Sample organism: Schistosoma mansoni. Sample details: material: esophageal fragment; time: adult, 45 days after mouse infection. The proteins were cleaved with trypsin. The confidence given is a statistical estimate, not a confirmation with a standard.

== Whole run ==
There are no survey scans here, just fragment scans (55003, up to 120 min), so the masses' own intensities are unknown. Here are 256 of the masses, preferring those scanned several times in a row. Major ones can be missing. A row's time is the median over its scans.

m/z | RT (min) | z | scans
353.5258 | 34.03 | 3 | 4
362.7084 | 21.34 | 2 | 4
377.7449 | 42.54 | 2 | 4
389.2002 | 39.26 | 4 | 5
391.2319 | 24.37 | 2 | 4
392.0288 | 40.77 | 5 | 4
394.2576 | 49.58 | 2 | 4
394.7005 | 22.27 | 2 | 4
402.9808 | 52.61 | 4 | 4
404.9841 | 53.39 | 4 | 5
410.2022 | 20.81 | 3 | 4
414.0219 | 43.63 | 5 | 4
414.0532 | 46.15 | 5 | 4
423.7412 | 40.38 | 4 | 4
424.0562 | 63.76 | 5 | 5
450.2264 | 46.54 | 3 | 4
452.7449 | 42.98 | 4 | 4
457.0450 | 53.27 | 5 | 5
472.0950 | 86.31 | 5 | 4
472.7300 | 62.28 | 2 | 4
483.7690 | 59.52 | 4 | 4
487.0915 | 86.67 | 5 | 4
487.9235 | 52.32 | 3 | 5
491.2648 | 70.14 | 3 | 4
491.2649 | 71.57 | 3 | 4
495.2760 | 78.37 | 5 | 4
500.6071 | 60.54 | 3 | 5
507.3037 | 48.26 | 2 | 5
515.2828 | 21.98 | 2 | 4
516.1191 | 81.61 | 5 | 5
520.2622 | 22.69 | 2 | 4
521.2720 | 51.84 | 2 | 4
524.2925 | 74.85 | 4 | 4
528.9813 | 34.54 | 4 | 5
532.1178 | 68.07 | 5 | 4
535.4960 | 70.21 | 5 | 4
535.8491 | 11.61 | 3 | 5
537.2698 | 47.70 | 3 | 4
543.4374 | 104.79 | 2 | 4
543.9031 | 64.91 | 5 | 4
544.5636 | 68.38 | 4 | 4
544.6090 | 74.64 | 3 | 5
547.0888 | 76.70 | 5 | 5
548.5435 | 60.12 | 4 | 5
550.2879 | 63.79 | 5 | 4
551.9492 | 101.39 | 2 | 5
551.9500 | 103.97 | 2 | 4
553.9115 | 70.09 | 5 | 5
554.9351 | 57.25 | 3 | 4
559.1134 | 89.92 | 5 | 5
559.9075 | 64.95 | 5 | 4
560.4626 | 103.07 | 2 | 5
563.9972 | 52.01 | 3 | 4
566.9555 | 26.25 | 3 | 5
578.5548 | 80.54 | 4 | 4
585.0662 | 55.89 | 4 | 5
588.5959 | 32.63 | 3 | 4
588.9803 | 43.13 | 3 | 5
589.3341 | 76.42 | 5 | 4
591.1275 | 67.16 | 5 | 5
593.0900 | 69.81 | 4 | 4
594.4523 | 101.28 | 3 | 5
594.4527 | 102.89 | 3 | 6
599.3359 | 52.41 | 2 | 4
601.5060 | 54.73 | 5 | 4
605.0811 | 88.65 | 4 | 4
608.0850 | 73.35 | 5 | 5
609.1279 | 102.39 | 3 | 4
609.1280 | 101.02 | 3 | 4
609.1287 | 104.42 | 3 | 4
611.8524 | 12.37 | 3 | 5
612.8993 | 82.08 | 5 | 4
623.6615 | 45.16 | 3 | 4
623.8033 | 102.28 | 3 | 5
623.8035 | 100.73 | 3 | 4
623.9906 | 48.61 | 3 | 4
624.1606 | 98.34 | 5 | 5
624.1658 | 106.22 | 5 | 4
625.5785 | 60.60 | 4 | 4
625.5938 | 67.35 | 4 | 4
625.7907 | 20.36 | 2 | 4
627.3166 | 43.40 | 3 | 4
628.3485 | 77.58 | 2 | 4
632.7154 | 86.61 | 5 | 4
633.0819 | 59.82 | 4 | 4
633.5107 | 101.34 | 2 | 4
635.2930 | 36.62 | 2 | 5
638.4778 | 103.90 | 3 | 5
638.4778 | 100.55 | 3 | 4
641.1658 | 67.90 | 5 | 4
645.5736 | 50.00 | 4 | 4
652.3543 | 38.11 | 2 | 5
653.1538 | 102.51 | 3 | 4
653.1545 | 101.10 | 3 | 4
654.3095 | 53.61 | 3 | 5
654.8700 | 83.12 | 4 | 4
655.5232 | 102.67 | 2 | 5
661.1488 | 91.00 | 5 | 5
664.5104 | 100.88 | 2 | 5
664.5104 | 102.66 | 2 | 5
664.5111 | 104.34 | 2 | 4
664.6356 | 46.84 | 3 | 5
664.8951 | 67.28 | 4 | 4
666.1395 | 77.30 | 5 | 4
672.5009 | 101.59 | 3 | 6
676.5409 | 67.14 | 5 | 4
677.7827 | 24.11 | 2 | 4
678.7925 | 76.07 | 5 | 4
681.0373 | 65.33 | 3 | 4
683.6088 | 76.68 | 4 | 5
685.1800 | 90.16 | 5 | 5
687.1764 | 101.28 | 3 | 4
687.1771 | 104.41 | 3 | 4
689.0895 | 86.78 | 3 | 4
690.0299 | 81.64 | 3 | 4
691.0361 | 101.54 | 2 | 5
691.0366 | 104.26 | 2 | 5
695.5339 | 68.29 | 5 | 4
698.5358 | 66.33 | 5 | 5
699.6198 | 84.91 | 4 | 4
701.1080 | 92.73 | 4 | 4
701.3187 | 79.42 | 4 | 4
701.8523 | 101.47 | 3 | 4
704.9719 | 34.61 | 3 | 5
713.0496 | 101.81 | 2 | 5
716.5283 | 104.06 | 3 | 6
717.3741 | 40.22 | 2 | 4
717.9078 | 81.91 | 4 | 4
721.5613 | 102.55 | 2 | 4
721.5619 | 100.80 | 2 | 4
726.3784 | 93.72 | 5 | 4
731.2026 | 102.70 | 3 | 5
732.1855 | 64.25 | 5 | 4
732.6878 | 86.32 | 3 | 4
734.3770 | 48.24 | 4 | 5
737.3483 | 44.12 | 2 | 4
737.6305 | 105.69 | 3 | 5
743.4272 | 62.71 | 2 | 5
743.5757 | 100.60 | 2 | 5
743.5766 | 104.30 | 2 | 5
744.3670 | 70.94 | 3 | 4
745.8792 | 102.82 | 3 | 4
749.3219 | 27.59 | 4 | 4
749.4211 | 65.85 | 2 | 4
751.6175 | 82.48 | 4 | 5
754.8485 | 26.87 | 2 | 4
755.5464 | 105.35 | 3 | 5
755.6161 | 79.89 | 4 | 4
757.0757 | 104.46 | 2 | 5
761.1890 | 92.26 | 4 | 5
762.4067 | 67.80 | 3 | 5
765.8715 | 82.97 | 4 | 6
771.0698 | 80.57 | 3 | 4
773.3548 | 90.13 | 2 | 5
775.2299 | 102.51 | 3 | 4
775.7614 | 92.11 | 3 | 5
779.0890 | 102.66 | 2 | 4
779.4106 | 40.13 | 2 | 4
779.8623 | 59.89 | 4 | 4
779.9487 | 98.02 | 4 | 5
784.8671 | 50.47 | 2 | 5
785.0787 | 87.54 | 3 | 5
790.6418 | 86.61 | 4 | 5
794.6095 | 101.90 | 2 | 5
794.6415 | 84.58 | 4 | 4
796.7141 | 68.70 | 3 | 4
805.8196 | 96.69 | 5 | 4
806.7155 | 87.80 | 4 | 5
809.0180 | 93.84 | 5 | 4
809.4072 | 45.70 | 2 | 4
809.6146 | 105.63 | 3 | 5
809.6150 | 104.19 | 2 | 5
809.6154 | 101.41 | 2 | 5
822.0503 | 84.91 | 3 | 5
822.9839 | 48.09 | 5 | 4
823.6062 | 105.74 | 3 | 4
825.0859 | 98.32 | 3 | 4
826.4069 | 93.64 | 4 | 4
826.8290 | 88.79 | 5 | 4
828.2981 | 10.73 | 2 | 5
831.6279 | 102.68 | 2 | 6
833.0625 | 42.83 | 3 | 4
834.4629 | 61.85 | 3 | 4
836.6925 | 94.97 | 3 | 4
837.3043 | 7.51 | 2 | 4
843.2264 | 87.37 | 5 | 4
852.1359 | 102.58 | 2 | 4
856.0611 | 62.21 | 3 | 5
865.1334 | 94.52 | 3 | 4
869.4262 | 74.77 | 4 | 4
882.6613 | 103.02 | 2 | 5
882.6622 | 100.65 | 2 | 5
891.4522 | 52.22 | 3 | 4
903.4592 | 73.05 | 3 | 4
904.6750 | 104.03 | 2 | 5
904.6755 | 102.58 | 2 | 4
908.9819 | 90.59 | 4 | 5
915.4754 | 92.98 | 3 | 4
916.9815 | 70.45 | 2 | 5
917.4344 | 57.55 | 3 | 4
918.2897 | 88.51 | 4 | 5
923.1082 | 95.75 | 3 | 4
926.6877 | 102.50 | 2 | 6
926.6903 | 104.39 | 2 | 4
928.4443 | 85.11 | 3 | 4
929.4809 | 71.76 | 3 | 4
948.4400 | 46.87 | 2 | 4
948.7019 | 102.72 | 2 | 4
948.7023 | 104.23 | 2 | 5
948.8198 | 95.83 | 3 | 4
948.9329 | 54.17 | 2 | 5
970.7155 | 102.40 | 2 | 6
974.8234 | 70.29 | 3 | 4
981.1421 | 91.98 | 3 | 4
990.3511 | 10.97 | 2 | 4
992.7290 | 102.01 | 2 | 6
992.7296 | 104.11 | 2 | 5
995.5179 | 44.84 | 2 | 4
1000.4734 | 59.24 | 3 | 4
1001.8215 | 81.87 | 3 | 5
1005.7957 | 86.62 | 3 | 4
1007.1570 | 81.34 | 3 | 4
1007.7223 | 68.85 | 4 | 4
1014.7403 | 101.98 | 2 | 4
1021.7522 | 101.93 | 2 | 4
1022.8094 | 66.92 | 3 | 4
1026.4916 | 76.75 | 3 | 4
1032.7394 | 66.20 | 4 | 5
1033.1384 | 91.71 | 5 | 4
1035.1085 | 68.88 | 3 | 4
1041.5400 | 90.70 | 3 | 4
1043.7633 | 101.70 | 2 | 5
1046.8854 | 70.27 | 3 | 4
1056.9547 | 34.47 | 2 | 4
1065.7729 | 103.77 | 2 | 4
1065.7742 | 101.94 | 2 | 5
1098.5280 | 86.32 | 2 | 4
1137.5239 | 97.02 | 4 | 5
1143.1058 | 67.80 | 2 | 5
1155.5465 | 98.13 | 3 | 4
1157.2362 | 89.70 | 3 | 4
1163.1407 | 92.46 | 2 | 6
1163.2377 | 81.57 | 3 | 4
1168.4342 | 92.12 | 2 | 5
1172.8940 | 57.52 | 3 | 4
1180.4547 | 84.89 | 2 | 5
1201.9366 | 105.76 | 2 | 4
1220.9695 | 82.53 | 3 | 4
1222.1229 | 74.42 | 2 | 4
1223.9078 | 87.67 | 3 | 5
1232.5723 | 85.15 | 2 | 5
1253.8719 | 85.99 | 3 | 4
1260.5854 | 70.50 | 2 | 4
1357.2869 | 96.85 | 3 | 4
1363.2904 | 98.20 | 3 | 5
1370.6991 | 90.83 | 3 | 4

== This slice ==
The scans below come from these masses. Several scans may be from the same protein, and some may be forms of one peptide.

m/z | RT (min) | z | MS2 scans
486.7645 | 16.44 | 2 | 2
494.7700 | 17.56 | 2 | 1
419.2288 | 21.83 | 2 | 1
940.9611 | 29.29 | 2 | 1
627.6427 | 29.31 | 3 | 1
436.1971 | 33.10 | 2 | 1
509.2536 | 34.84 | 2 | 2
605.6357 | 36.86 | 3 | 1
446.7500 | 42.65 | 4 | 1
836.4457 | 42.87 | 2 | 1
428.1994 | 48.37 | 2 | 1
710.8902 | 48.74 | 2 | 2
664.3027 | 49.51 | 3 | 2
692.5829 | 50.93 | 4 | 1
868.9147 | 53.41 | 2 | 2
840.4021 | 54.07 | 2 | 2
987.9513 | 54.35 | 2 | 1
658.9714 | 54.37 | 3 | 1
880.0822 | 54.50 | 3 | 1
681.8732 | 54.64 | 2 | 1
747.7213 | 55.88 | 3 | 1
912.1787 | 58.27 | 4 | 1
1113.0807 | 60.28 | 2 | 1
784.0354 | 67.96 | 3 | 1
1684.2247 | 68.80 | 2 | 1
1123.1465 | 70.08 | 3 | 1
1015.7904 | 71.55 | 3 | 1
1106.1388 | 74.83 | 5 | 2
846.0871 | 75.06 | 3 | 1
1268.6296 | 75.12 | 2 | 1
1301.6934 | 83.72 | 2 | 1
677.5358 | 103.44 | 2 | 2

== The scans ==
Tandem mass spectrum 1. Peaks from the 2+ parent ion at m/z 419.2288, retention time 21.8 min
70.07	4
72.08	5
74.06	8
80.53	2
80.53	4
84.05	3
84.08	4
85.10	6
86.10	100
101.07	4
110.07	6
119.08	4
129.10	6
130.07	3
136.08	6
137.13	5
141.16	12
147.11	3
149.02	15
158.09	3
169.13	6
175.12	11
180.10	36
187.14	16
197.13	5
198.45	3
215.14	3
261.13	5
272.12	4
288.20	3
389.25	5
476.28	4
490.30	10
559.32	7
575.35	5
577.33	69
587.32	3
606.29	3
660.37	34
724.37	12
What it could be:
#1 IM[+15.9949]STTLR	99%
From: Calcium-transporting ATPase (A0A5K4EN06)
Marked peaks: imm T 74.06, imm L/I 86.10, y1-NH3 158.09, y1 175.12, TL-CO internal 187.14, b2-CH4SO 197.13, TL internal 215.14, b2 261.13, y2 288.20, y3 389.25, y4 490.30, y5-H2O 559.32, y5 577.33, y6-CH4SO 660.37, y6 724.37

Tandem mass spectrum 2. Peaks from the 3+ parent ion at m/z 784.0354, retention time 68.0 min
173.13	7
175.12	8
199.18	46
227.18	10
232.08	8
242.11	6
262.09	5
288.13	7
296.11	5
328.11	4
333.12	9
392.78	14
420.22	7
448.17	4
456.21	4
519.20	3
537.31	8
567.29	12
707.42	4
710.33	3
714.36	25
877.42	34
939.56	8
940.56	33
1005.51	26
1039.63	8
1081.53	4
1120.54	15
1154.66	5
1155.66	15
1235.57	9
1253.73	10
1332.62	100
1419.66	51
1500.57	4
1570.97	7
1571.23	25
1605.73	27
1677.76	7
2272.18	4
What it could be:
#1 IIWTC[+57.0215]AWSPDDKYFFTGSR	99%
From: Elongator complex protein 2 (A0A3Q0KFS0)
Marked peaks: y1 175.12, a2 199.18, b2 227.18, C[+57.0215]A internal 232.08, TC[+57.0215] internal 262.09, WT internal 288.13, PDD internal 328.11, TC[+57.0215]A internal 333.12, y4 420.22, WTC[+57.0215] internal 448.17, PDDK internal 456.21, WTC[+57.0215]A internal 519.20, y5 567.29, y12^2 710.33, y6 714.36, y7 877.42, y8 1005.51, y9 1120.54, y10 1235.57, y11 1332.62, y12 1419.66, y13 1605.73

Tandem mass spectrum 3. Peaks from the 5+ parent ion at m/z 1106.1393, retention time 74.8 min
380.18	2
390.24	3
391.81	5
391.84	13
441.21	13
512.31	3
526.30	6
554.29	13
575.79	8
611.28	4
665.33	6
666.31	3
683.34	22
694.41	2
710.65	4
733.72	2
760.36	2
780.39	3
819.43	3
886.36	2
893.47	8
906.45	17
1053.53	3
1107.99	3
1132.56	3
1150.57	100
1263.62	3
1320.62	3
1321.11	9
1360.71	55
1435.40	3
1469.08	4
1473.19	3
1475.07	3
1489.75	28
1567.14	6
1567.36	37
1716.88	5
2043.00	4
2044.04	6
What it could be: none found

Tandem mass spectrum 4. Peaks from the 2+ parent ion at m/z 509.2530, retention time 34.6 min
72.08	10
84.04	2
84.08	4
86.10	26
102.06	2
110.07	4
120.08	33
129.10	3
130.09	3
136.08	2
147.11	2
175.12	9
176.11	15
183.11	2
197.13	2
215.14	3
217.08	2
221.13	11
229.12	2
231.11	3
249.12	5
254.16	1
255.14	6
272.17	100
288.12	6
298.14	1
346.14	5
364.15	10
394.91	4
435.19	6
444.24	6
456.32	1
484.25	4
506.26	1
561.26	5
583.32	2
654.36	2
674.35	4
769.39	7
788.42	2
What it could be:
#1 FTDAVPDPR	99%
From: Calcium-transporting ATPase (A0A5K4EN06)
Marked peaks: imm V 72.08, imm F 120.08, y1 175.12, VP internal 197.13, TD internal 217.08, a2 221.13, b2-H2O 231.11, b2 249.12, y2-H2O 254.16, y2-NH3 255.14, y2 272.17, TDA internal 288.12, b3-H2O 346.14, b3 364.15, b4 435.19, y4 484.25, y5 583.32, y6 654.36, y7 769.39

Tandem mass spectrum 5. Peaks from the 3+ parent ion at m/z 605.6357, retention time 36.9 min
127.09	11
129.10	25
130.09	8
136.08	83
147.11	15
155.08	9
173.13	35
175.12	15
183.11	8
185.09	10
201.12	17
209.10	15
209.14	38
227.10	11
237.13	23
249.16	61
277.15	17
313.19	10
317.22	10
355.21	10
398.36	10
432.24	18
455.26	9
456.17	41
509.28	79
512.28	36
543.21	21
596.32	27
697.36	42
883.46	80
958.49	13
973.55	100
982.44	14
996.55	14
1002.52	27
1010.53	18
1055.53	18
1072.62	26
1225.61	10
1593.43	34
What it could be:
#1 LYSPENDISVTSPGHAK	99%
From: Elongator complex protein 2 (A0A3Q0KFS0)
Marked peaks: PG-CO internal 127.09, y1-H2O 129.10, y1-NH3 130.09, imm Y 136.08, y1 147.11, PG internal 155.08, SP internal 185.09, y2-NH3 201.12, HA internal 209.10, PE internal 227.10, a2 249.16, b2 277.15, y3 355.21, PEND internal 456.17, y5 509.28, y6 596.32, y7 697.36, y9 883.46, y10 996.55, y12 1225.61

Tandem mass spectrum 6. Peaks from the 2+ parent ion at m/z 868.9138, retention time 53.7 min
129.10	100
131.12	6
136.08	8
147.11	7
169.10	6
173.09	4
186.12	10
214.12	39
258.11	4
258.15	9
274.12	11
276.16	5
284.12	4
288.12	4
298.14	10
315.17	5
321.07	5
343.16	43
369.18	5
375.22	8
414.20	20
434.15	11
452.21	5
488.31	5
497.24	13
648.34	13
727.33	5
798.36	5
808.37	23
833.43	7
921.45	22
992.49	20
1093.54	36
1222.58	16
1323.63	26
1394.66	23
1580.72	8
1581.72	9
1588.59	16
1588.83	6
What it could be:
#1 [+57.0215]-VGEATETALC[+57.0215]C[+57.0215]LVEK	85%
From: Calcium-transporting ATPase (A0A5K4EN06)
Marked peaks: a1 129.10, y1 147.11, AT internal 173.09, a2 186.12, b2 214.12, GEA internal 258.11, y2-H2O 258.15, LC[+57.0215] internal 274.12, y2 276.16, a3 315.17, C[+57.0215]C[+57.0215] internal 321.07, b3 343.16, y3 375.22, b4 414.20, LC[+57.0215]C[+57.0215] internal 434.15, y4 488.31, b5-H2O 497.24, y5 648.34, b7-H2O 727.33, b8-H2O 798.36, y6 808.37, y7 921.45, y8 992.49, y9 1093.54, y10 1222.58, y11 1323.63, y12 1394.66, y14 1580.72, y14 M+1 1581.72

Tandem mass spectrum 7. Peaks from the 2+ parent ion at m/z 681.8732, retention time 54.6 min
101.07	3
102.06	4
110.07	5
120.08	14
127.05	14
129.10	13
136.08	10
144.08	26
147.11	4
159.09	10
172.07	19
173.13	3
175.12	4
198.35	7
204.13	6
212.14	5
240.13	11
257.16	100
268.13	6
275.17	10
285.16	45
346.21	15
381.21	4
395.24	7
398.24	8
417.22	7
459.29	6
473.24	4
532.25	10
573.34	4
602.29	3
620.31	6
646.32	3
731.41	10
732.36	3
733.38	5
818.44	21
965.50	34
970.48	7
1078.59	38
What it could be:
#1 [+57.0215]-NILFSGTNIAAGK	75%
From: Calcium-transporting ATPase (A0A5K4EN06), if the peptide is right
Marked peaks: imm F 120.08, y1-H2O 129.10, a1 144.08, y1 147.11, b1 172.07, y2 204.13, a2 257.16, b2-NH3 268.13, y3 275.17, b2 285.16, y4 346.21, b3-NH3 381.21, b3 398.24, y5 459.29, y6 573.34, y8 731.41, y9 818.44, y10 965.50, y11 1078.59

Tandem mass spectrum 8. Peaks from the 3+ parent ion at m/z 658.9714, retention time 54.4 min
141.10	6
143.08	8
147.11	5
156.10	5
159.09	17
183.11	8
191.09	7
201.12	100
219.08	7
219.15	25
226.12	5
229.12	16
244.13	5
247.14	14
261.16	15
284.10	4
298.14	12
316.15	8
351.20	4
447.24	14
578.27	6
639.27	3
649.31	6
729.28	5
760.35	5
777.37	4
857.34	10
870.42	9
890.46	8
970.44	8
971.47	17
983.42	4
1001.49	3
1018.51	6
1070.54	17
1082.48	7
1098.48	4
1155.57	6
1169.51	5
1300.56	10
What it could be:
#1 DLSMVC[+57.0215]NHQIQAMWNK	99%
From: Calcium-transporting ATPase (A0A5K4EN06)
Marked peaks: y1 147.11, imm W 159.09, SM-CO internal 191.09, a2 201.12, SM internal 219.08, b2 229.12, y2-NH3 244.13, y2 261.16, b3-H2O 298.14, b3 316.15, y3 447.24, y4 578.27, y5 649.31, y6-NH3 760.35, y6 777.37, y7 890.46, y8-NH3 1001.49, y8 1018.51, y9 1155.57

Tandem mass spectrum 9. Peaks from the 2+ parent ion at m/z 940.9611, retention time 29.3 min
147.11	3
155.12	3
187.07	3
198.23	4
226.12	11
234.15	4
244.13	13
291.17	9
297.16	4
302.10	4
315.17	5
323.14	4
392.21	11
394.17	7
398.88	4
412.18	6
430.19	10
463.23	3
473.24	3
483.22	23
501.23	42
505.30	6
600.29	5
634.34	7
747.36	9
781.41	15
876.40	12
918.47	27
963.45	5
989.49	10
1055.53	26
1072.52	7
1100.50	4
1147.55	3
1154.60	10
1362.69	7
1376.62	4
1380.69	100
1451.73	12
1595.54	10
What it could be:
#1 ADDKAPEVHHFEITGSK	99%
From: Calcium-transporting ATPase (A0A5K4EN06)
Marked peaks: y1 147.11, b2 187.07, y2 234.15, DK internal 244.13, y3 291.17, b3 302.10, DKA internal 315.17, y4 392.21, b4-H2O 412.18, b4 430.19, PEVH internal 463.23, a5 473.24, b5-H2O 483.22, b5 501.23, y5 505.30, PEVHH internal 600.29, y6 634.34, PEVHHF internal 747.36, y7 781.41, y8 918.47, b9 963.45, y9 1055.53, y10 1154.60, y12-H2O 1362.69, b12 1376.62, y12 1380.69, y13 1451.73

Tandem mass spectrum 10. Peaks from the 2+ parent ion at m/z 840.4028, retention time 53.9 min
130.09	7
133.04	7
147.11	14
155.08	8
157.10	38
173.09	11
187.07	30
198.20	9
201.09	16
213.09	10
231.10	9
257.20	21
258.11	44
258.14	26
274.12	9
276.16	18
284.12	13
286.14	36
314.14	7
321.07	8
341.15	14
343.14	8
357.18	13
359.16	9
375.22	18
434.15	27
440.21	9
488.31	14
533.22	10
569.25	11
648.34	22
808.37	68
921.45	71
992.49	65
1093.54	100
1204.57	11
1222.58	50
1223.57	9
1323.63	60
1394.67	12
Against scan 6, the neutral mass is about 57.02 Da lighter. Shared peaks include scan 6's y5, y6, y7, y8, y9, y10, y11 and y12. Moved by the same mass: that scan's b2 to 157.10, b3 to 286.14, b4 to 357.18.
What it could be:
#1 VGEATETALC[+57.0215]C[+57.0215]LVEK	99%
From: Calcium-transporting ATPase (A0A5K4EN06)
Marked peaks: y1-NH3 130.09, imm C(cam) 133.04, y1 147.11, AT-H2O internal 155.08, b2 157.10, AT internal 173.09, GE internal 187.07, EA internal 201.09, TE-H2O internal 213.09, TE internal 231.10, GEA internal 258.11, a3 258.14, LC[+57.0215] internal 274.12, y2 276.16, b3 286.14, C[+57.0215]C[+57.0215] internal 321.07, b4 357.18, GEAT internal 359.16, y3 375.22, LC[+57.0215]C[+57.0215] internal 434.15, b5-H2O 440.21, y4 488.31, C[+57.0215]C[+57.0215]LV internal 533.22, b6-H2O 569.25, y5 648.34, y6 808.37, y7 921.45, y8 992.49, y9 1093.54, y10-H2O 1204.57, y10 1222.58, y11 1323.63, y12 1394.67

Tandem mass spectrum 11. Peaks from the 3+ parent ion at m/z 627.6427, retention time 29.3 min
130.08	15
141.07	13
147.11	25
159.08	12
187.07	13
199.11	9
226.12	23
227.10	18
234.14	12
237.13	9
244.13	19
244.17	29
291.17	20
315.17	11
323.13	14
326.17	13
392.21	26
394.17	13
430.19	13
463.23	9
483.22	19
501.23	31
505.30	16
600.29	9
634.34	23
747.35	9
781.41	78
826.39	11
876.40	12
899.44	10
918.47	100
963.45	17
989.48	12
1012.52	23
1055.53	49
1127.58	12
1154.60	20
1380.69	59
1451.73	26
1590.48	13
The same neutral mass as scan 9, at another charge and at about the same time. The peaks in common include scan 9's y5, y6, y7, y8, y9, y10, y12 and y13.
What it could be:
#1 ADDKAPEVHHFEITGSK	99%
From: Calcium-transporting ATPase (A0A5K4EN06)
Marked peaks: y1-NH3 130.08, y1 147.11, a2 159.08, b2 187.07, PE-CO internal 199.11, PE internal 227.10, y2 234.14, VH internal 237.13, DK internal 244.13, y3 291.17, DKA internal 315.17, PEV internal 326.17, y4 392.21, b4 430.19, PEVH internal 463.23, b5-H2O 483.22, b5 501.23, y5 505.30, PEVHH internal 600.29, y6 634.34, PEVHHF internal 747.35, y7 781.41, b8 826.39, y8 918.47, b9 963.45, y9 1055.53, y10 1154.60, y12 1380.69, y13 1451.73

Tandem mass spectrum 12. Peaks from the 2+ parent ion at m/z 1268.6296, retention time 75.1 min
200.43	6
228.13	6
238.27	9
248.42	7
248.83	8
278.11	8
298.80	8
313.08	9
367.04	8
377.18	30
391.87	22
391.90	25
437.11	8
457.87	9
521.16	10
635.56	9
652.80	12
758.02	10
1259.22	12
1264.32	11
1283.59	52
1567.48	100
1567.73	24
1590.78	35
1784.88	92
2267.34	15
What it could be:
#1 NYVFDIPPPPIPPTEMYSPYAK	60%
From: Secretory carrier-associated membrane protein (A0A3Q0KL87), if the peptide is right
Marked peaks: b2 278.11, b3 377.18, y11 1283.59, y14 1590.78, y16 1784.88

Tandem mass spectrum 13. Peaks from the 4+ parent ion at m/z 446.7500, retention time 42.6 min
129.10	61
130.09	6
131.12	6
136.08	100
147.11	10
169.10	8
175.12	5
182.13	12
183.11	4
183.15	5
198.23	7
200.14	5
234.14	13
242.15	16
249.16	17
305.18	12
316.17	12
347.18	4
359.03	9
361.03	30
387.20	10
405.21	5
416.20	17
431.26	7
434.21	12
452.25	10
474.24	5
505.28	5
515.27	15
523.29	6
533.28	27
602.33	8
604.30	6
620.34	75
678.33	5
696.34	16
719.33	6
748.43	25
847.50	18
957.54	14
What it could be:
#1 KSMSVYLQVKPAFASK	99%
From: Calcium-transporting ATPase (A0A5K4EN06)
Marked peaks: y1-H2O 129.10, y1-NH3 130.09, imm Y 136.08, y1 147.11, PA internal 169.10, y2 234.14, LQ internal 242.15, y3 305.18, PAF internal 316.17, b3 347.18, PAFA internal 387.20, b7^2 405.21, b4-H2O 416.20, b4 434.21, y4 452.25, PAFAS internal 474.24, y5-H2O 505.28, b5-H2O 515.27, y5 523.29, b5 533.28, y6-H2O 602.33, y6 620.34, b6-H2O 678.33, b6 696.34, y7 748.43, y8 847.50

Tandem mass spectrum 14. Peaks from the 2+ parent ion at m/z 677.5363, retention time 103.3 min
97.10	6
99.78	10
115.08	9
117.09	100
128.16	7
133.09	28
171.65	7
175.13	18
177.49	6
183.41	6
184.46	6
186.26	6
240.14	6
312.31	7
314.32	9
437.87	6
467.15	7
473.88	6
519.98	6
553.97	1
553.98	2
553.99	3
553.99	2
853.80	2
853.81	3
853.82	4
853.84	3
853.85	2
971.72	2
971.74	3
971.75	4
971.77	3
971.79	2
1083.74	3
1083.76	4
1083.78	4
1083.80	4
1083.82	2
What it could be: not identified

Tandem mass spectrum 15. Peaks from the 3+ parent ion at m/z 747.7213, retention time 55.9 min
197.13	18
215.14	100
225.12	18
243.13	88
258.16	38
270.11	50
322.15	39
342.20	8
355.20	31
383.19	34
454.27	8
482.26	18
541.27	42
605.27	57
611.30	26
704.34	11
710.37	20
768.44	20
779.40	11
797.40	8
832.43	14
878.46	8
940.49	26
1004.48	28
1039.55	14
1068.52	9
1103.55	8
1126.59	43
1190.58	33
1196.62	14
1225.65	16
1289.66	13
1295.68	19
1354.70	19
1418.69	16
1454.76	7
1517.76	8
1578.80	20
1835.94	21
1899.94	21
What it could be:
#1 ELVPGDIVEVSVGDKVPADM[+15.9949]R	99%
From: Calcium-transporting ATPase (A0A5K4EN06)
Marked peaks: VP internal 197.13, a2 215.14, b2-H2O 225.12, b2 243.13, y2-CH4SO 258.16, PGD internal 270.11, y2 322.15, b3 342.20, PGDI internal 383.19, PGDIV internal 482.26, y5-CH4SO 541.27, y5 605.27, b6 611.30, y6 704.34, y7-CH4SO 768.44, y7 832.43, y9-CH4SO 940.49, y9 1004.48, y10-CH4SO 1039.55, y10 1103.55, y11-CH4SO 1126.59, y11 1190.58, y12-CH4SO 1225.65, y12 1289.66, y13-CH4SO 1354.70, y13 1418.69, y14 1517.76, y18-CH4SO 1835.94, y18 1899.94

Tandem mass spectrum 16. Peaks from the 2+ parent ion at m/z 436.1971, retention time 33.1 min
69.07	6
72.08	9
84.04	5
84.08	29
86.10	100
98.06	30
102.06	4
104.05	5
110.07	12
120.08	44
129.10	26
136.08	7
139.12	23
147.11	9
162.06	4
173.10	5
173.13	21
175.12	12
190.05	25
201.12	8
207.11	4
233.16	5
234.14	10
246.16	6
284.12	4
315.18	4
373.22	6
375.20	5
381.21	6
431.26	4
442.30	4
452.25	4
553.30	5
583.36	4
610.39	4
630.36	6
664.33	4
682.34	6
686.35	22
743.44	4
What it could be:
#1 [+42.0106]-M[+15.9949]ETAFSK	99%
From: Calcium-transporting ATPase (A0A5K4EN06)
Marked peaks: imm E-H2O 84.04, imm K-NH3 84.08, imm E 102.06, imm M 104.05, imm F 120.08, y1-H2O 129.10, y1 147.11, a1 162.06, b1 190.05, y2 234.14, y3 381.21, y4 452.25, y6-H2O 664.33, y6 682.34

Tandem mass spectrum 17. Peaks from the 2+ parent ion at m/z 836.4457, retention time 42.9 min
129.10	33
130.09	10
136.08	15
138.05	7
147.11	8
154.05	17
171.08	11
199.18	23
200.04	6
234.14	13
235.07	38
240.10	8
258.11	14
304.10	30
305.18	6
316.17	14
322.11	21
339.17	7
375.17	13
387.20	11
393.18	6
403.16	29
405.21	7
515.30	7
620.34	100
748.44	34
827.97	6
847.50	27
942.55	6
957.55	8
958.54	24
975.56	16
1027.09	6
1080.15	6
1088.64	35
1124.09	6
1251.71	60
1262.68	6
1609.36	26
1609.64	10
Relative to scan 13, this peptide measures about 112.09 Da lighter. Shared peaks include scan 13's y1, y2, y3, y6, y7 and y8. Shifted by that mass: scan 13's b3 to 235.07 (b2 here), b4 to 322.11 (b3 here).
What it could be:
#1 SM[+15.9949]SVYLQVKPAFASK	99%
From: Calcium-transporting ATPase (A0A5K4EN06)
Marked peaks: y1-H2O 129.10, y1-NH3 130.09, imm Y 136.08, y1 147.11, b2-CH4SO 171.08, y2 234.14, b2 235.07, b3-CH4SO 258.11, b3-H2O 304.10, y3 305.18, PAF internal 316.17, b3 322.11, PAFA internal 387.20, b4-H2O 403.16, YLQ internal 405.21, y6 620.34, y7 748.44, y8 847.50, y9-H2O 957.55, y9-NH3 958.54, y9 975.56, y10 1088.64, y11 1251.71

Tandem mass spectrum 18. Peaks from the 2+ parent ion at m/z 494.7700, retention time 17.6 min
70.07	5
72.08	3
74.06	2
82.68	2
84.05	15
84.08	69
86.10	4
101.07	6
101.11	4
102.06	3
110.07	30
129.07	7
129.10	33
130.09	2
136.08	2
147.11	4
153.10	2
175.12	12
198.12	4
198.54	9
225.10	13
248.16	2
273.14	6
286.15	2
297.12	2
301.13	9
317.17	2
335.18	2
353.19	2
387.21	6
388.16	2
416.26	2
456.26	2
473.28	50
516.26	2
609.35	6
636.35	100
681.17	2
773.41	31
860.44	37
What it could be:
#1 KSHYGIQR	99%
From: Calcium-transporting ATPase (A0A5K4EN06)
Marked peaks: imm Q-NH3 84.05, imm K-NH3 84.08, imm L/I 86.10, imm Q 101.07, a1 101.11, imm H 110.07, imm Y 136.08, y1 175.12, b2-H2O 198.12, SH internal 225.10, HY-CO internal 273.14, y2-NH3 286.15, HY internal 301.13, b3-H2O 335.18, b3 353.19, y6^2 387.21, SHY internal 388.16, y3 416.26, y4-NH3 456.26, y4 473.28, b4 516.26, y5 636.35, y6 773.41, y7 860.44

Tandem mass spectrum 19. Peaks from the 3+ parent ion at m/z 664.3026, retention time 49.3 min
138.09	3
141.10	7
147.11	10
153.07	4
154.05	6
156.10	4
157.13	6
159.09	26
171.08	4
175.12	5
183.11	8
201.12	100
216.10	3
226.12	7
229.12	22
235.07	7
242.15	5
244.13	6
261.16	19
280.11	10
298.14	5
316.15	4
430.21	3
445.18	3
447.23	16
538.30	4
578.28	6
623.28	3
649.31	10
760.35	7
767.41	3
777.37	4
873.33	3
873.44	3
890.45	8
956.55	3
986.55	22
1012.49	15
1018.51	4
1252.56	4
Against scan 8, the neutral mass is about 15.99 Da heavier. Recurring here: that scan's y1, y2, y3, y4, y5, y6, y7 and y8.
What it could be:
#1 DLSM[+15.9949]VC[+57.0215]NHQIQAMWNK	99%
From: Calcium-transporting ATPase (A0A5K4EN06)
Marked peaks: y1 147.11, imm W 159.09, a2 201.12, b2 229.12, SM[+15.9949] internal 235.07, QI internal 242.15, y2-NH3 244.13, y2 261.16, b3-H2O 298.14, b3 316.15, y3-NH3 430.21, b4-H2O 445.18, y3 447.23, y4 578.28, y5 649.31, y6-NH3 760.35, y6 777.37, y7 890.45, y8 1018.51

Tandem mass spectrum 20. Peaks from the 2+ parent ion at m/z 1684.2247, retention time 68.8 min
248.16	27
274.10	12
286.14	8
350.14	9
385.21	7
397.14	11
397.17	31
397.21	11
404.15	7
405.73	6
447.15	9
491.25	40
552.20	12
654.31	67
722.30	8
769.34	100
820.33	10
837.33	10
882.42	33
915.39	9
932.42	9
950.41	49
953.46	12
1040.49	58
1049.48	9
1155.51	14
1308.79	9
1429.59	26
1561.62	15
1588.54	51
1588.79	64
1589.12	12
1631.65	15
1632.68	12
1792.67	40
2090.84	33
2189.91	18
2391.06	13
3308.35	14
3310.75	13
What it could be:
#1 VESGEYDGLVEVANIC[+57.0215]AMC[+57.0215]N[+0.9840]DSAIDYNETK	45%
From: Calcium-transporting ATPase (A0A5K4EN06), if the peptide is right
Marked peaks: y2 248.16, ESG internal 274.10, DGL internal 286.14, GEY internal 350.14, DGLV internal 385.21, y4 491.25, y5 654.31, y6 769.34, b8 837.33, y7 882.42, b9 950.41, y8 953.46, y9 1040.49, b10 1049.48, y10 1155.51, y13 1561.62, y14 1632.68, y15 1792.67, y18 2090.84, y19 2189.91

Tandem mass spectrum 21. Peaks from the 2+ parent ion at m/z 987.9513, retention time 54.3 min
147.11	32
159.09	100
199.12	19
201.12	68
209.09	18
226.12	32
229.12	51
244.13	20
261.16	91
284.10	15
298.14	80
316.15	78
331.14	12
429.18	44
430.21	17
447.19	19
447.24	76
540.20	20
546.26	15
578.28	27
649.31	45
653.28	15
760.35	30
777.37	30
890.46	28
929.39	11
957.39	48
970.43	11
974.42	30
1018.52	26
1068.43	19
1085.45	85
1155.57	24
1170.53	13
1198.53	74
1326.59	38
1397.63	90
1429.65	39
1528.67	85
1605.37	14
The same neutral mass as scan 8, at another charge and at about the same time. Shared peaks include that scan's y2, y3, y4, y5, y6, y7, y8 and y9.
What it could be:
#1 DLSMVC[+57.0215]NHQIQAMWNK	99%
From: Calcium-transporting ATPase (A0A5K4EN06)
Marked peaks: y1 147.11, imm W 159.09, a2 201.12, b2 229.12, y2-NH3 244.13, y2 261.16, b3-H2O 298.14, b3 316.15, QAM internal 331.14, b4-H2O 429.18, y3-NH3 430.21, b4 447.19, y3 447.24, C[+57.0215]NHQ internal 540.20, b5 546.26, y4 578.28, y5 649.31, y6-NH3 760.35, y6 777.37, y7 890.46, a8 929.39, b8 957.39, y8 1018.52, b9-NH3 1068.43, b9 1085.45, y9 1155.57, a10 1170.53, b10 1198.53, b11 1326.59, b12 1397.63, y11 1429.65, b13 1528.67

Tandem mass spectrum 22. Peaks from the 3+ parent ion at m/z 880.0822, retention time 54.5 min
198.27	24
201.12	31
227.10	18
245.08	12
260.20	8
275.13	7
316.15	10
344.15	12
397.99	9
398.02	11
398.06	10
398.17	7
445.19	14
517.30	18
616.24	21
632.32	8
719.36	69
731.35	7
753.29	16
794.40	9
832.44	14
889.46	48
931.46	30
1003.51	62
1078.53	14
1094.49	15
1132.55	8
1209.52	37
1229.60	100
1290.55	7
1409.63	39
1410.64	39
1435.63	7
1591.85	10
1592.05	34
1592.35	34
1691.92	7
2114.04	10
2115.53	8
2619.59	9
What it could be:
#1 TVDEVLHHFESDPENGLSDEQIK	99%
From: Calcium-transporting ATPase (A0A5K4EN06)
Marked peaks: b2 201.12, PE internal 227.10, DE internal 245.08, y2 260.20, HH internal 275.13, b3 316.15, VDE internal 344.15, PENG internal 398.17, b4 445.19, y4 517.30, y5 632.32, y6 719.36, b7 794.40, y7 832.44, y8 889.46, b8 931.46, y9 1003.51, b9 1078.53, y10 1132.55, y11 1229.60, b12 1409.63, b12 M+1 1410.64

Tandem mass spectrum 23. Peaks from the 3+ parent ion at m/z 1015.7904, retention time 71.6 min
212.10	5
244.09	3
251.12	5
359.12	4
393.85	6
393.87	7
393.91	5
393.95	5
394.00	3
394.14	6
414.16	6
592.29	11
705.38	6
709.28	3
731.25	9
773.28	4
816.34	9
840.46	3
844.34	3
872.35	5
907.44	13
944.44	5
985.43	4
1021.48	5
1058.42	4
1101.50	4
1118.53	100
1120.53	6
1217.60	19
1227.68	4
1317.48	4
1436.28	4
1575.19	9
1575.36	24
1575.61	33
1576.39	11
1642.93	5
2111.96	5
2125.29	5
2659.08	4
What it could be:
#1 MFDYTDVIDQDENEIVPNSDLSSDGVK	90%
From: Putative cap binding protein (A0A3Q0KDZ2)
Marked peaks: PN internal 212.10, DQ internal 244.09, a2 251.12, DQD internal 359.12, b3 394.14, PNSD internal 414.16, y6 592.29, y7 705.38, b6 773.28, b7 872.35, y9 907.44, b8 985.43, y10 1021.48, y11-NH3 1101.50, y11 1118.53, y12 1217.60

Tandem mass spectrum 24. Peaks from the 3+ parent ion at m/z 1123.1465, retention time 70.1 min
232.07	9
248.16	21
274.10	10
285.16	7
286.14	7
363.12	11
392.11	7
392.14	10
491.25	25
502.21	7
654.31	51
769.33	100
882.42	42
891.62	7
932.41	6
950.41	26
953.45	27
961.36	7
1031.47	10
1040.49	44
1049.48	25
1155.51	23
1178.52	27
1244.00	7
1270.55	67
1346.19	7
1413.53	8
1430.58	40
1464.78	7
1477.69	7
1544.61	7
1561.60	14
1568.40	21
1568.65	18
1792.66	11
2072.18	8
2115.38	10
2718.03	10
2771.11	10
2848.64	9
What it could be:
#1 VESGEYDGLVEVANIC[+57.0215]AMC[+57.0215]N[+0.9840]DSAIDYNETK	99%
From: Calcium-transporting ATPase (A0A5K4EN06)
Marked peaks: y2 248.16, ESG internal 274.10, VAN internal 285.16, DGL internal 286.14, C[+57.0215]AM internal 363.12, y4 491.25, b5 502.21, y5 654.31, y6 769.33, y7 882.42, b9-H2O 932.41, b9 950.41, y8 953.45, b10-H2O 1031.47, y9 1040.49, b10 1049.48, y10 1155.51, b11 1178.52, y11 1270.55, y12-NH3 1413.53, y12 1430.58, y13-NH3 1544.61, y13 1561.60, y15 1792.66

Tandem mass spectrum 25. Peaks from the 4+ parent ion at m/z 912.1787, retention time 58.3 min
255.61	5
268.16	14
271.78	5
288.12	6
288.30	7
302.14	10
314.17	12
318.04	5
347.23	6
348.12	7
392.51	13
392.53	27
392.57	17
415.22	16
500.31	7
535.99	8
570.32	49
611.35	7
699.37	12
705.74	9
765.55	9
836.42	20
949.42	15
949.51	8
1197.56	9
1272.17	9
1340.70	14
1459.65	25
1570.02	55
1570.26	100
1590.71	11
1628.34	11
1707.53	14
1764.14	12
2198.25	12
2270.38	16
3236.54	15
What it could be:
#1 LTAELASEMSGPSQNHSFNTDSPFFLHEPTQPK at M+1	35%
#2 LTAELASEMSGPSQN[+0.9840]HSFNTDSPFFLHEPTQPK	10%
#3 LTAELASEMSGPSQNHSFN[+0.9840]TDSPFFLHEPTQPK	10%
A deamidated peptide is hard to tell from a heavier isotope of the unmodified one.
From: Putative cap binding protein (A0A3Q0KDZ2), if the peptide is right
Marked peaks, assuming the first: b3-H2O 268.16, ASE internal 288.12, TAE internal 302.14, AEL internal 314.17, SEM internal 348.12, b4 415.22, y5 570.32, y6 699.37, y7 836.42, y8 949.51, y11 1340.70

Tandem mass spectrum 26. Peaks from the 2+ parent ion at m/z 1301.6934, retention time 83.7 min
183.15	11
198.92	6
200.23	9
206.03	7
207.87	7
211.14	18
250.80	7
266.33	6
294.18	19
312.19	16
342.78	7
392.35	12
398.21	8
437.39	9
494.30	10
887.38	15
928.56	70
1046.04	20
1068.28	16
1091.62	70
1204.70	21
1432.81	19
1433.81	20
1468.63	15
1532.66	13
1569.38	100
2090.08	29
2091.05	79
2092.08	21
What it could be:
#1 LSPLTPPDYDAEVIYPLPSVIFR	60%
From: Putative cap binding protein (A0A3Q0KDZ2), if the peptide is right
Marked peaks: PL-CO internal 183.15, PL internal 211.14, PLT-H2O internal 294.18, PLT internal 312.19, b5-H2O 494.30, y8 928.56, y18^2 1046.04, y9 1091.62, y10 1204.70, y12 1432.81, y12 M+1 1433.81

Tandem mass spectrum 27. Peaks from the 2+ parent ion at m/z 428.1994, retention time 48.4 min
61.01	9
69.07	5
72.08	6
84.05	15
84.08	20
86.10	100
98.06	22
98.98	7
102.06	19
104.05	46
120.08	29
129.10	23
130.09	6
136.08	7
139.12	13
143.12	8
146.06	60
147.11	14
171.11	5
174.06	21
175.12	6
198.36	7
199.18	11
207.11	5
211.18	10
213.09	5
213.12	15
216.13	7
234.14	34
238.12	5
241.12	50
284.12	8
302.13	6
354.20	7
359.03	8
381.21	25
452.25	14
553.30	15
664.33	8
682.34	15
Against scan 16, the neutral mass is about 16.00 Da lighter. The peaks in common include that scan's y1, y2, y3, y4 and y6. Shifted by that mass: that scan's b1 to 174.06.
What it could be:
#1 [+42.0106]-METAFSK	99%
From: Calcium-transporting ATPase (A0A5K4EN06)
Marked peaks: imm E-H2O 84.05, imm K-NH3 84.08, imm E 102.06, imm M 104.05, imm F 120.08, y1-H2O 129.10, y1-NH3 130.09, a1 146.06, y1 147.11, b1 174.06, y2-H2O 216.13, y2 234.14, ETA-H2O internal 284.12, ETA internal 302.13, y3 381.21, y4 452.25, y5 553.30, y6-H2O 664.33, y6 682.34

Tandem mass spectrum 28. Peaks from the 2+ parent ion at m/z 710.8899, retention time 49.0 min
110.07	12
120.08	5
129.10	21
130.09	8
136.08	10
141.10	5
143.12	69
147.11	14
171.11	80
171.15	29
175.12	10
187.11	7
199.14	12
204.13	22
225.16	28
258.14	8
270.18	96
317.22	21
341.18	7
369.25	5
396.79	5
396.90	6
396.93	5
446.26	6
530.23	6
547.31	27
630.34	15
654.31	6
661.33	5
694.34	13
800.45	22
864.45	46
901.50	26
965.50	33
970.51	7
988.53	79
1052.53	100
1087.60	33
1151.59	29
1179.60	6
What it could be:
#1 GIVVSTGLM[+15.9949]TEIGK	99%
From: Calcium-transporting ATPase (A0A5K4EN06)
Marked peaks: y1-H2O 129.10, y1-NH3 130.09, a2 143.12, y1 147.11, b2 171.11, VV-CO internal 171.15, y2-NH3 187.11, VV internal 199.14, y2 204.13, b3 270.18, y3 317.22, b4 369.25, y4 446.26, y5 547.31, y6-CH4SO 630.34, y6 694.34, y8-CH4SO 800.45, y8 864.45, y9-CH4SO 901.50, y9 965.50, y10-CH4SO 988.53, y10 1052.53, y11-CH4SO 1087.60, y11 1151.59

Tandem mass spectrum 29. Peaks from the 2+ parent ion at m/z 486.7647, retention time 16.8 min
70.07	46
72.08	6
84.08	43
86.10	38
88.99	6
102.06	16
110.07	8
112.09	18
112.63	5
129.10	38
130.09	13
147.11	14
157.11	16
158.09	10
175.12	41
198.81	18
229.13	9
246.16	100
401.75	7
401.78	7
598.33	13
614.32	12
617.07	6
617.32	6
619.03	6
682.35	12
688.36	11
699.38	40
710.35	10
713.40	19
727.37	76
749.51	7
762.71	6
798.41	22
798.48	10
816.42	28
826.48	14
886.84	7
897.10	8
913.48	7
What it could be:
#1 RQAELEAR	99%
From: Secretory carrier-associated membrane protein (A0A3Q0KL87)
Marked peaks: imm L/I 86.10, imm E 102.06, imm R-NH3 112.09, y1-H2O 157.11, y1-NH3 158.09, y1 175.12, y2-NH3 229.13, y2 246.16, b5 598.33, y5 617.32, y6 688.36, a6 699.38, b6-NH3 710.35, b6 727.37, b7 798.41, y7 816.42

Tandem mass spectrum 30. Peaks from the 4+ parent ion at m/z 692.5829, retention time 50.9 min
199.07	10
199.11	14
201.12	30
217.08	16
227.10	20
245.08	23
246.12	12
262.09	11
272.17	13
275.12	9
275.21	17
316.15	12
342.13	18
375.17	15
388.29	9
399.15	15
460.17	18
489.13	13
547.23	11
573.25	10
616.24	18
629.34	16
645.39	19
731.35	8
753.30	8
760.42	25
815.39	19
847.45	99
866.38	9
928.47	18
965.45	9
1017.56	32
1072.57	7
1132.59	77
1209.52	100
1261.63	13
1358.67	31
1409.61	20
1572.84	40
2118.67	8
Against scan 22, this peptide measures about 129.08 Da heavier. The peaks in common include scan 22's b2 and b3. Moved by the same mass: that scan's y9 to 1132.59 (y10 here), y10 to 1261.63 (y11 here), y11 to 1358.67 (y12 here).
What it could be:
#1 TVDEVLHHFESDPEN[+0.9840]GLSDEQIKK	90%
From: Calcium-transporting ATPase (A0A5K4EN06)
Marked peaks: ES-H2O internal 199.07, PE-CO internal 199.11, b2 201.12, ES internal 217.08, PE internal 227.10, DE internal 245.08, HH internal 275.12, y2 275.21, b3 316.15, DPE internal 342.13, y3 388.29, PEN[+0.9840]G internal 399.15, SDEQ internal 460.17, y5 645.39, y6 760.42, y7 847.45, y9 1017.56, y10 1132.59, y11 1261.63, y12 1358.67

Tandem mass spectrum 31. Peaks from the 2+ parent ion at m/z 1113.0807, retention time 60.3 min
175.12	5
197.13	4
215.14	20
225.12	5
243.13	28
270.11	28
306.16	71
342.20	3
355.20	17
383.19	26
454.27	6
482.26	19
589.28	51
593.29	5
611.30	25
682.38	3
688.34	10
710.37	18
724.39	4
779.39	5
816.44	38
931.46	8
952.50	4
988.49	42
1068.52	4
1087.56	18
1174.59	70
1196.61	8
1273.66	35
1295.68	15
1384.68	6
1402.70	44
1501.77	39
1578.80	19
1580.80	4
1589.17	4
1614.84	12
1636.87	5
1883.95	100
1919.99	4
Relative to scan 15, this peptide measures about 16.00 Da lighter. Shared peaks include that scan's b2, b3 and b6. Moved by the same mass: scan 15's y2 to 306.16, y5 to 589.28, y6 to 688.34, y7 to 816.44, y9 to 988.49.
What it could be:
#1 ELVPGDIVEVSVGDKVPADMR	99%
From: Calcium-transporting ATPase (A0A5K4EN06)
Marked peaks: y1 175.12, VP internal 197.13, a2 215.14, b2-H2O 225.12, b2 243.13, PGD internal 270.11, y2 306.16, b3 342.20, PGDI internal 383.19, PGDIV internal 482.26, y5 589.28, b6-H2O 593.29, b6 611.30, y6 688.34, b7 724.39, y7 816.44, y8 931.46, b9 952.50, y9 988.49, y10 1087.56, y11 1174.59, y12 1273.66, y13-H2O 1384.68, y13 1402.70, y14 1501.77, y15 1614.84, b16 1636.87, y18 1883.95, b19 1919.99

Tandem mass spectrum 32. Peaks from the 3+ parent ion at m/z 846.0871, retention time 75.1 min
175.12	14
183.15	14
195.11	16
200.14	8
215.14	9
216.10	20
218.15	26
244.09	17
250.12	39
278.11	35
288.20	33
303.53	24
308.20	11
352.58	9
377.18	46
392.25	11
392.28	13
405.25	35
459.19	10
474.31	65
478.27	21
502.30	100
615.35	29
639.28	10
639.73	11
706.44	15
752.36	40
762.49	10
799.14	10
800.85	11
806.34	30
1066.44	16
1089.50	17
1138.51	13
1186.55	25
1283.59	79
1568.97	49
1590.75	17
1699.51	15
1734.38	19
What it could be:
#1 NYVFDIPPPPIPPTEMYSPYAK	90%
From: Secretory carrier-associated membrane protein (A0A3Q0KL87)
Marked peaks: y2-H2O 200.14, y2 218.15, a2 250.12, b2 278.11, IPP internal 308.20, b3 377.18, IPPP internal 405.25, PTEM internal 459.19, y4 478.27, PPPPI internal 502.30, b5 639.28, b6 752.36, y9 1089.50, y10 1186.55, y11 1283.59

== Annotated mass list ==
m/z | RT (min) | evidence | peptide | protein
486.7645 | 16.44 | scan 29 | RQAELEAR | Secretory carrier-associated membrane protein (A0A3Q0KL87)
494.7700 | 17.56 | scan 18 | KSHYGIQR | Calcium-transporting ATPase (A0A5K4EN06)
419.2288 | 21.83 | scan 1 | IM[+15.9949]STTLR | Calcium-transporting ATPase (A0A5K4EN06)
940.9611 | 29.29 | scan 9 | ADDKAPEVHHFEITGSK | Calcium-transporting ATPase (A0A5K4EN06)
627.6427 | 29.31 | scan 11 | ADDKAPEVHHFEITGSK | Calcium-transporting ATPase (A0A5K4EN06)
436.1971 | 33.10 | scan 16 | [+42.0106]-M[+15.9949]ETAFSK | Calcium-transporting ATPase (A0A5K4EN06)
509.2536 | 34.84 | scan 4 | FTDAVPDPR | Calcium-transporting ATPase (A0A5K4EN06)
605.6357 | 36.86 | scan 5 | LYSPENDISVTSPGHAK | Elongator complex protein 2 (A0A3Q0KFS0)
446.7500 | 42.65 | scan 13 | KSMSVYLQVKPAFASK | Calcium-transporting ATPase (A0A5K4EN06)
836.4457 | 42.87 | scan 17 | SM[+15.9949]SVYLQVKPAFASK | Calcium-transporting ATPase (A0A5K4EN06)
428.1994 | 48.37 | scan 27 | [+42.0106]-METAFSK | Calcium-transporting ATPase (A0A5K4EN06)
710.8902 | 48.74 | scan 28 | GIVVSTGLM[+15.9949]TEIGK | Calcium-transporting ATPase (A0A5K4EN06)
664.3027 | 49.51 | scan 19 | DLSM[+15.9949]VC[+57.0215]NHQIQAMWNK | Calcium-transporting ATPase (A0A5K4EN06)
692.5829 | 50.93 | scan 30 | TVDEVLHHFESDPEN[+0.9840]GLSDEQIKK | Calcium-transporting ATPase (A0A5K4EN06)
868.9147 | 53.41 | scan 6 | [+57.0215]-VGEATETALC[+57.0215]C[+57.0215]LVEK | Calcium-transporting ATPase (A0A5K4EN06)
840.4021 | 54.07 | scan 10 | VGEATETALC[+57.0215]C[+57.0215]LVEK | Calcium-transporting ATPase (A0A5K4EN06)
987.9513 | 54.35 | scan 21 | DLSMVC[+57.0215]NHQIQAMWNK | Calcium-transporting ATPase (A0A5K4EN06)
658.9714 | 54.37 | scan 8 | DLSMVC[+57.0215]NHQIQAMWNK | Calcium-transporting ATPase (A0A5K4EN06)
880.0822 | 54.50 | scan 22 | TVDEVLHHFESDPENGLSDEQIK | Calcium-transporting ATPase (A0A5K4EN06)
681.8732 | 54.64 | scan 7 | [+57.0215]-NILFSGTNIAAGK (uncertain) | Calcium-transporting ATPase (A0A5K4EN06), if the peptide is right
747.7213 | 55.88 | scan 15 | ELVPGDIVEVSVGDKVPADM[+15.9949]R | Calcium-transporting ATPase (A0A5K4EN06)
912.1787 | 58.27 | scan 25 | LTAELASEMSGPSQNHSFNTDSPFFLHEPTQPK at M+1 (only a guess) | Putative cap binding protein (A0A3Q0KDZ2), if the peptide is right
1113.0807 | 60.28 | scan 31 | ELVPGDIVEVSVGDKVPADMR | Calcium-transporting ATPase (A0A5K4EN06)
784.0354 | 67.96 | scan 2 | IIWTC[+57.0215]AWSPDDKYFFTGSR | Elongator complex protein 2 (A0A3Q0KFS0)
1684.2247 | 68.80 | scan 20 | VESGEYDGLVEVANIC[+57.0215]AMC[+57.0215]N[+0.9840]DSAIDYNETK (only a guess) | Calcium-transporting ATPase (A0A5K4EN06), if the peptide is right
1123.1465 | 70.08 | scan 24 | VESGEYDGLVEVANIC[+57.0215]AMC[+57.0215]N[+0.9840]DSAIDYNETK | Calcium-transporting ATPase (A0A5K4EN06)
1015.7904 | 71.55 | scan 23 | MFDYTDVIDQDENEIVPNSDLSSDGVK | Putative cap binding protein (A0A3Q0KDZ2)
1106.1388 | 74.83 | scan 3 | no label | -
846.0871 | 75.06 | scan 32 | NYVFDIPPPPIPPTEMYSPYAK | Secretory carrier-associated membrane protein (A0A3Q0KL87)
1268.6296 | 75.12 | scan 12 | NYVFDIPPPPIPPTEMYSPYAK (uncertain) | Secretory carrier-associated membrane protein (A0A3Q0KL87), if the peptide is right
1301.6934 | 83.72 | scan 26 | LSPLTPPDYDAEVIYPLPSVIFR (uncertain) | Putative cap binding protein (A0A3Q0KDZ2), if the peptide is right
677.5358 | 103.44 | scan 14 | no label | -

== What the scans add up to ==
- Scans 1, 4, 6, 8, 9, 10, 11, 13, 15, 16, 17, 18, 19, 21, 22, 24, 27, 28, 30 and 31: 14 peptides of Calcium-transporting ATPase (A0A5K4EN06). These scans cover residues 1-31, 132-139, 144-164, 168-174, 190-198, 221-234, 372-388, 402-431, 437-451, 466-481 and 492-507 of its 1060 residues. Scans 7 and 20 may belong here too.
- Scans 2 and 5: 2 peptides of Elongator complex protein 2 (A0A3Q0KFS0). These scans cover residues 329-345 and 797-815 of its 958 residues.
- Scans 29 and 32: 2 peptides of Secretory carrier-associated membrane protein (A0A3Q0KL87). These scans cover residues 40-61 and 77-84 of its 312 residues. Scan 12 may belong here too.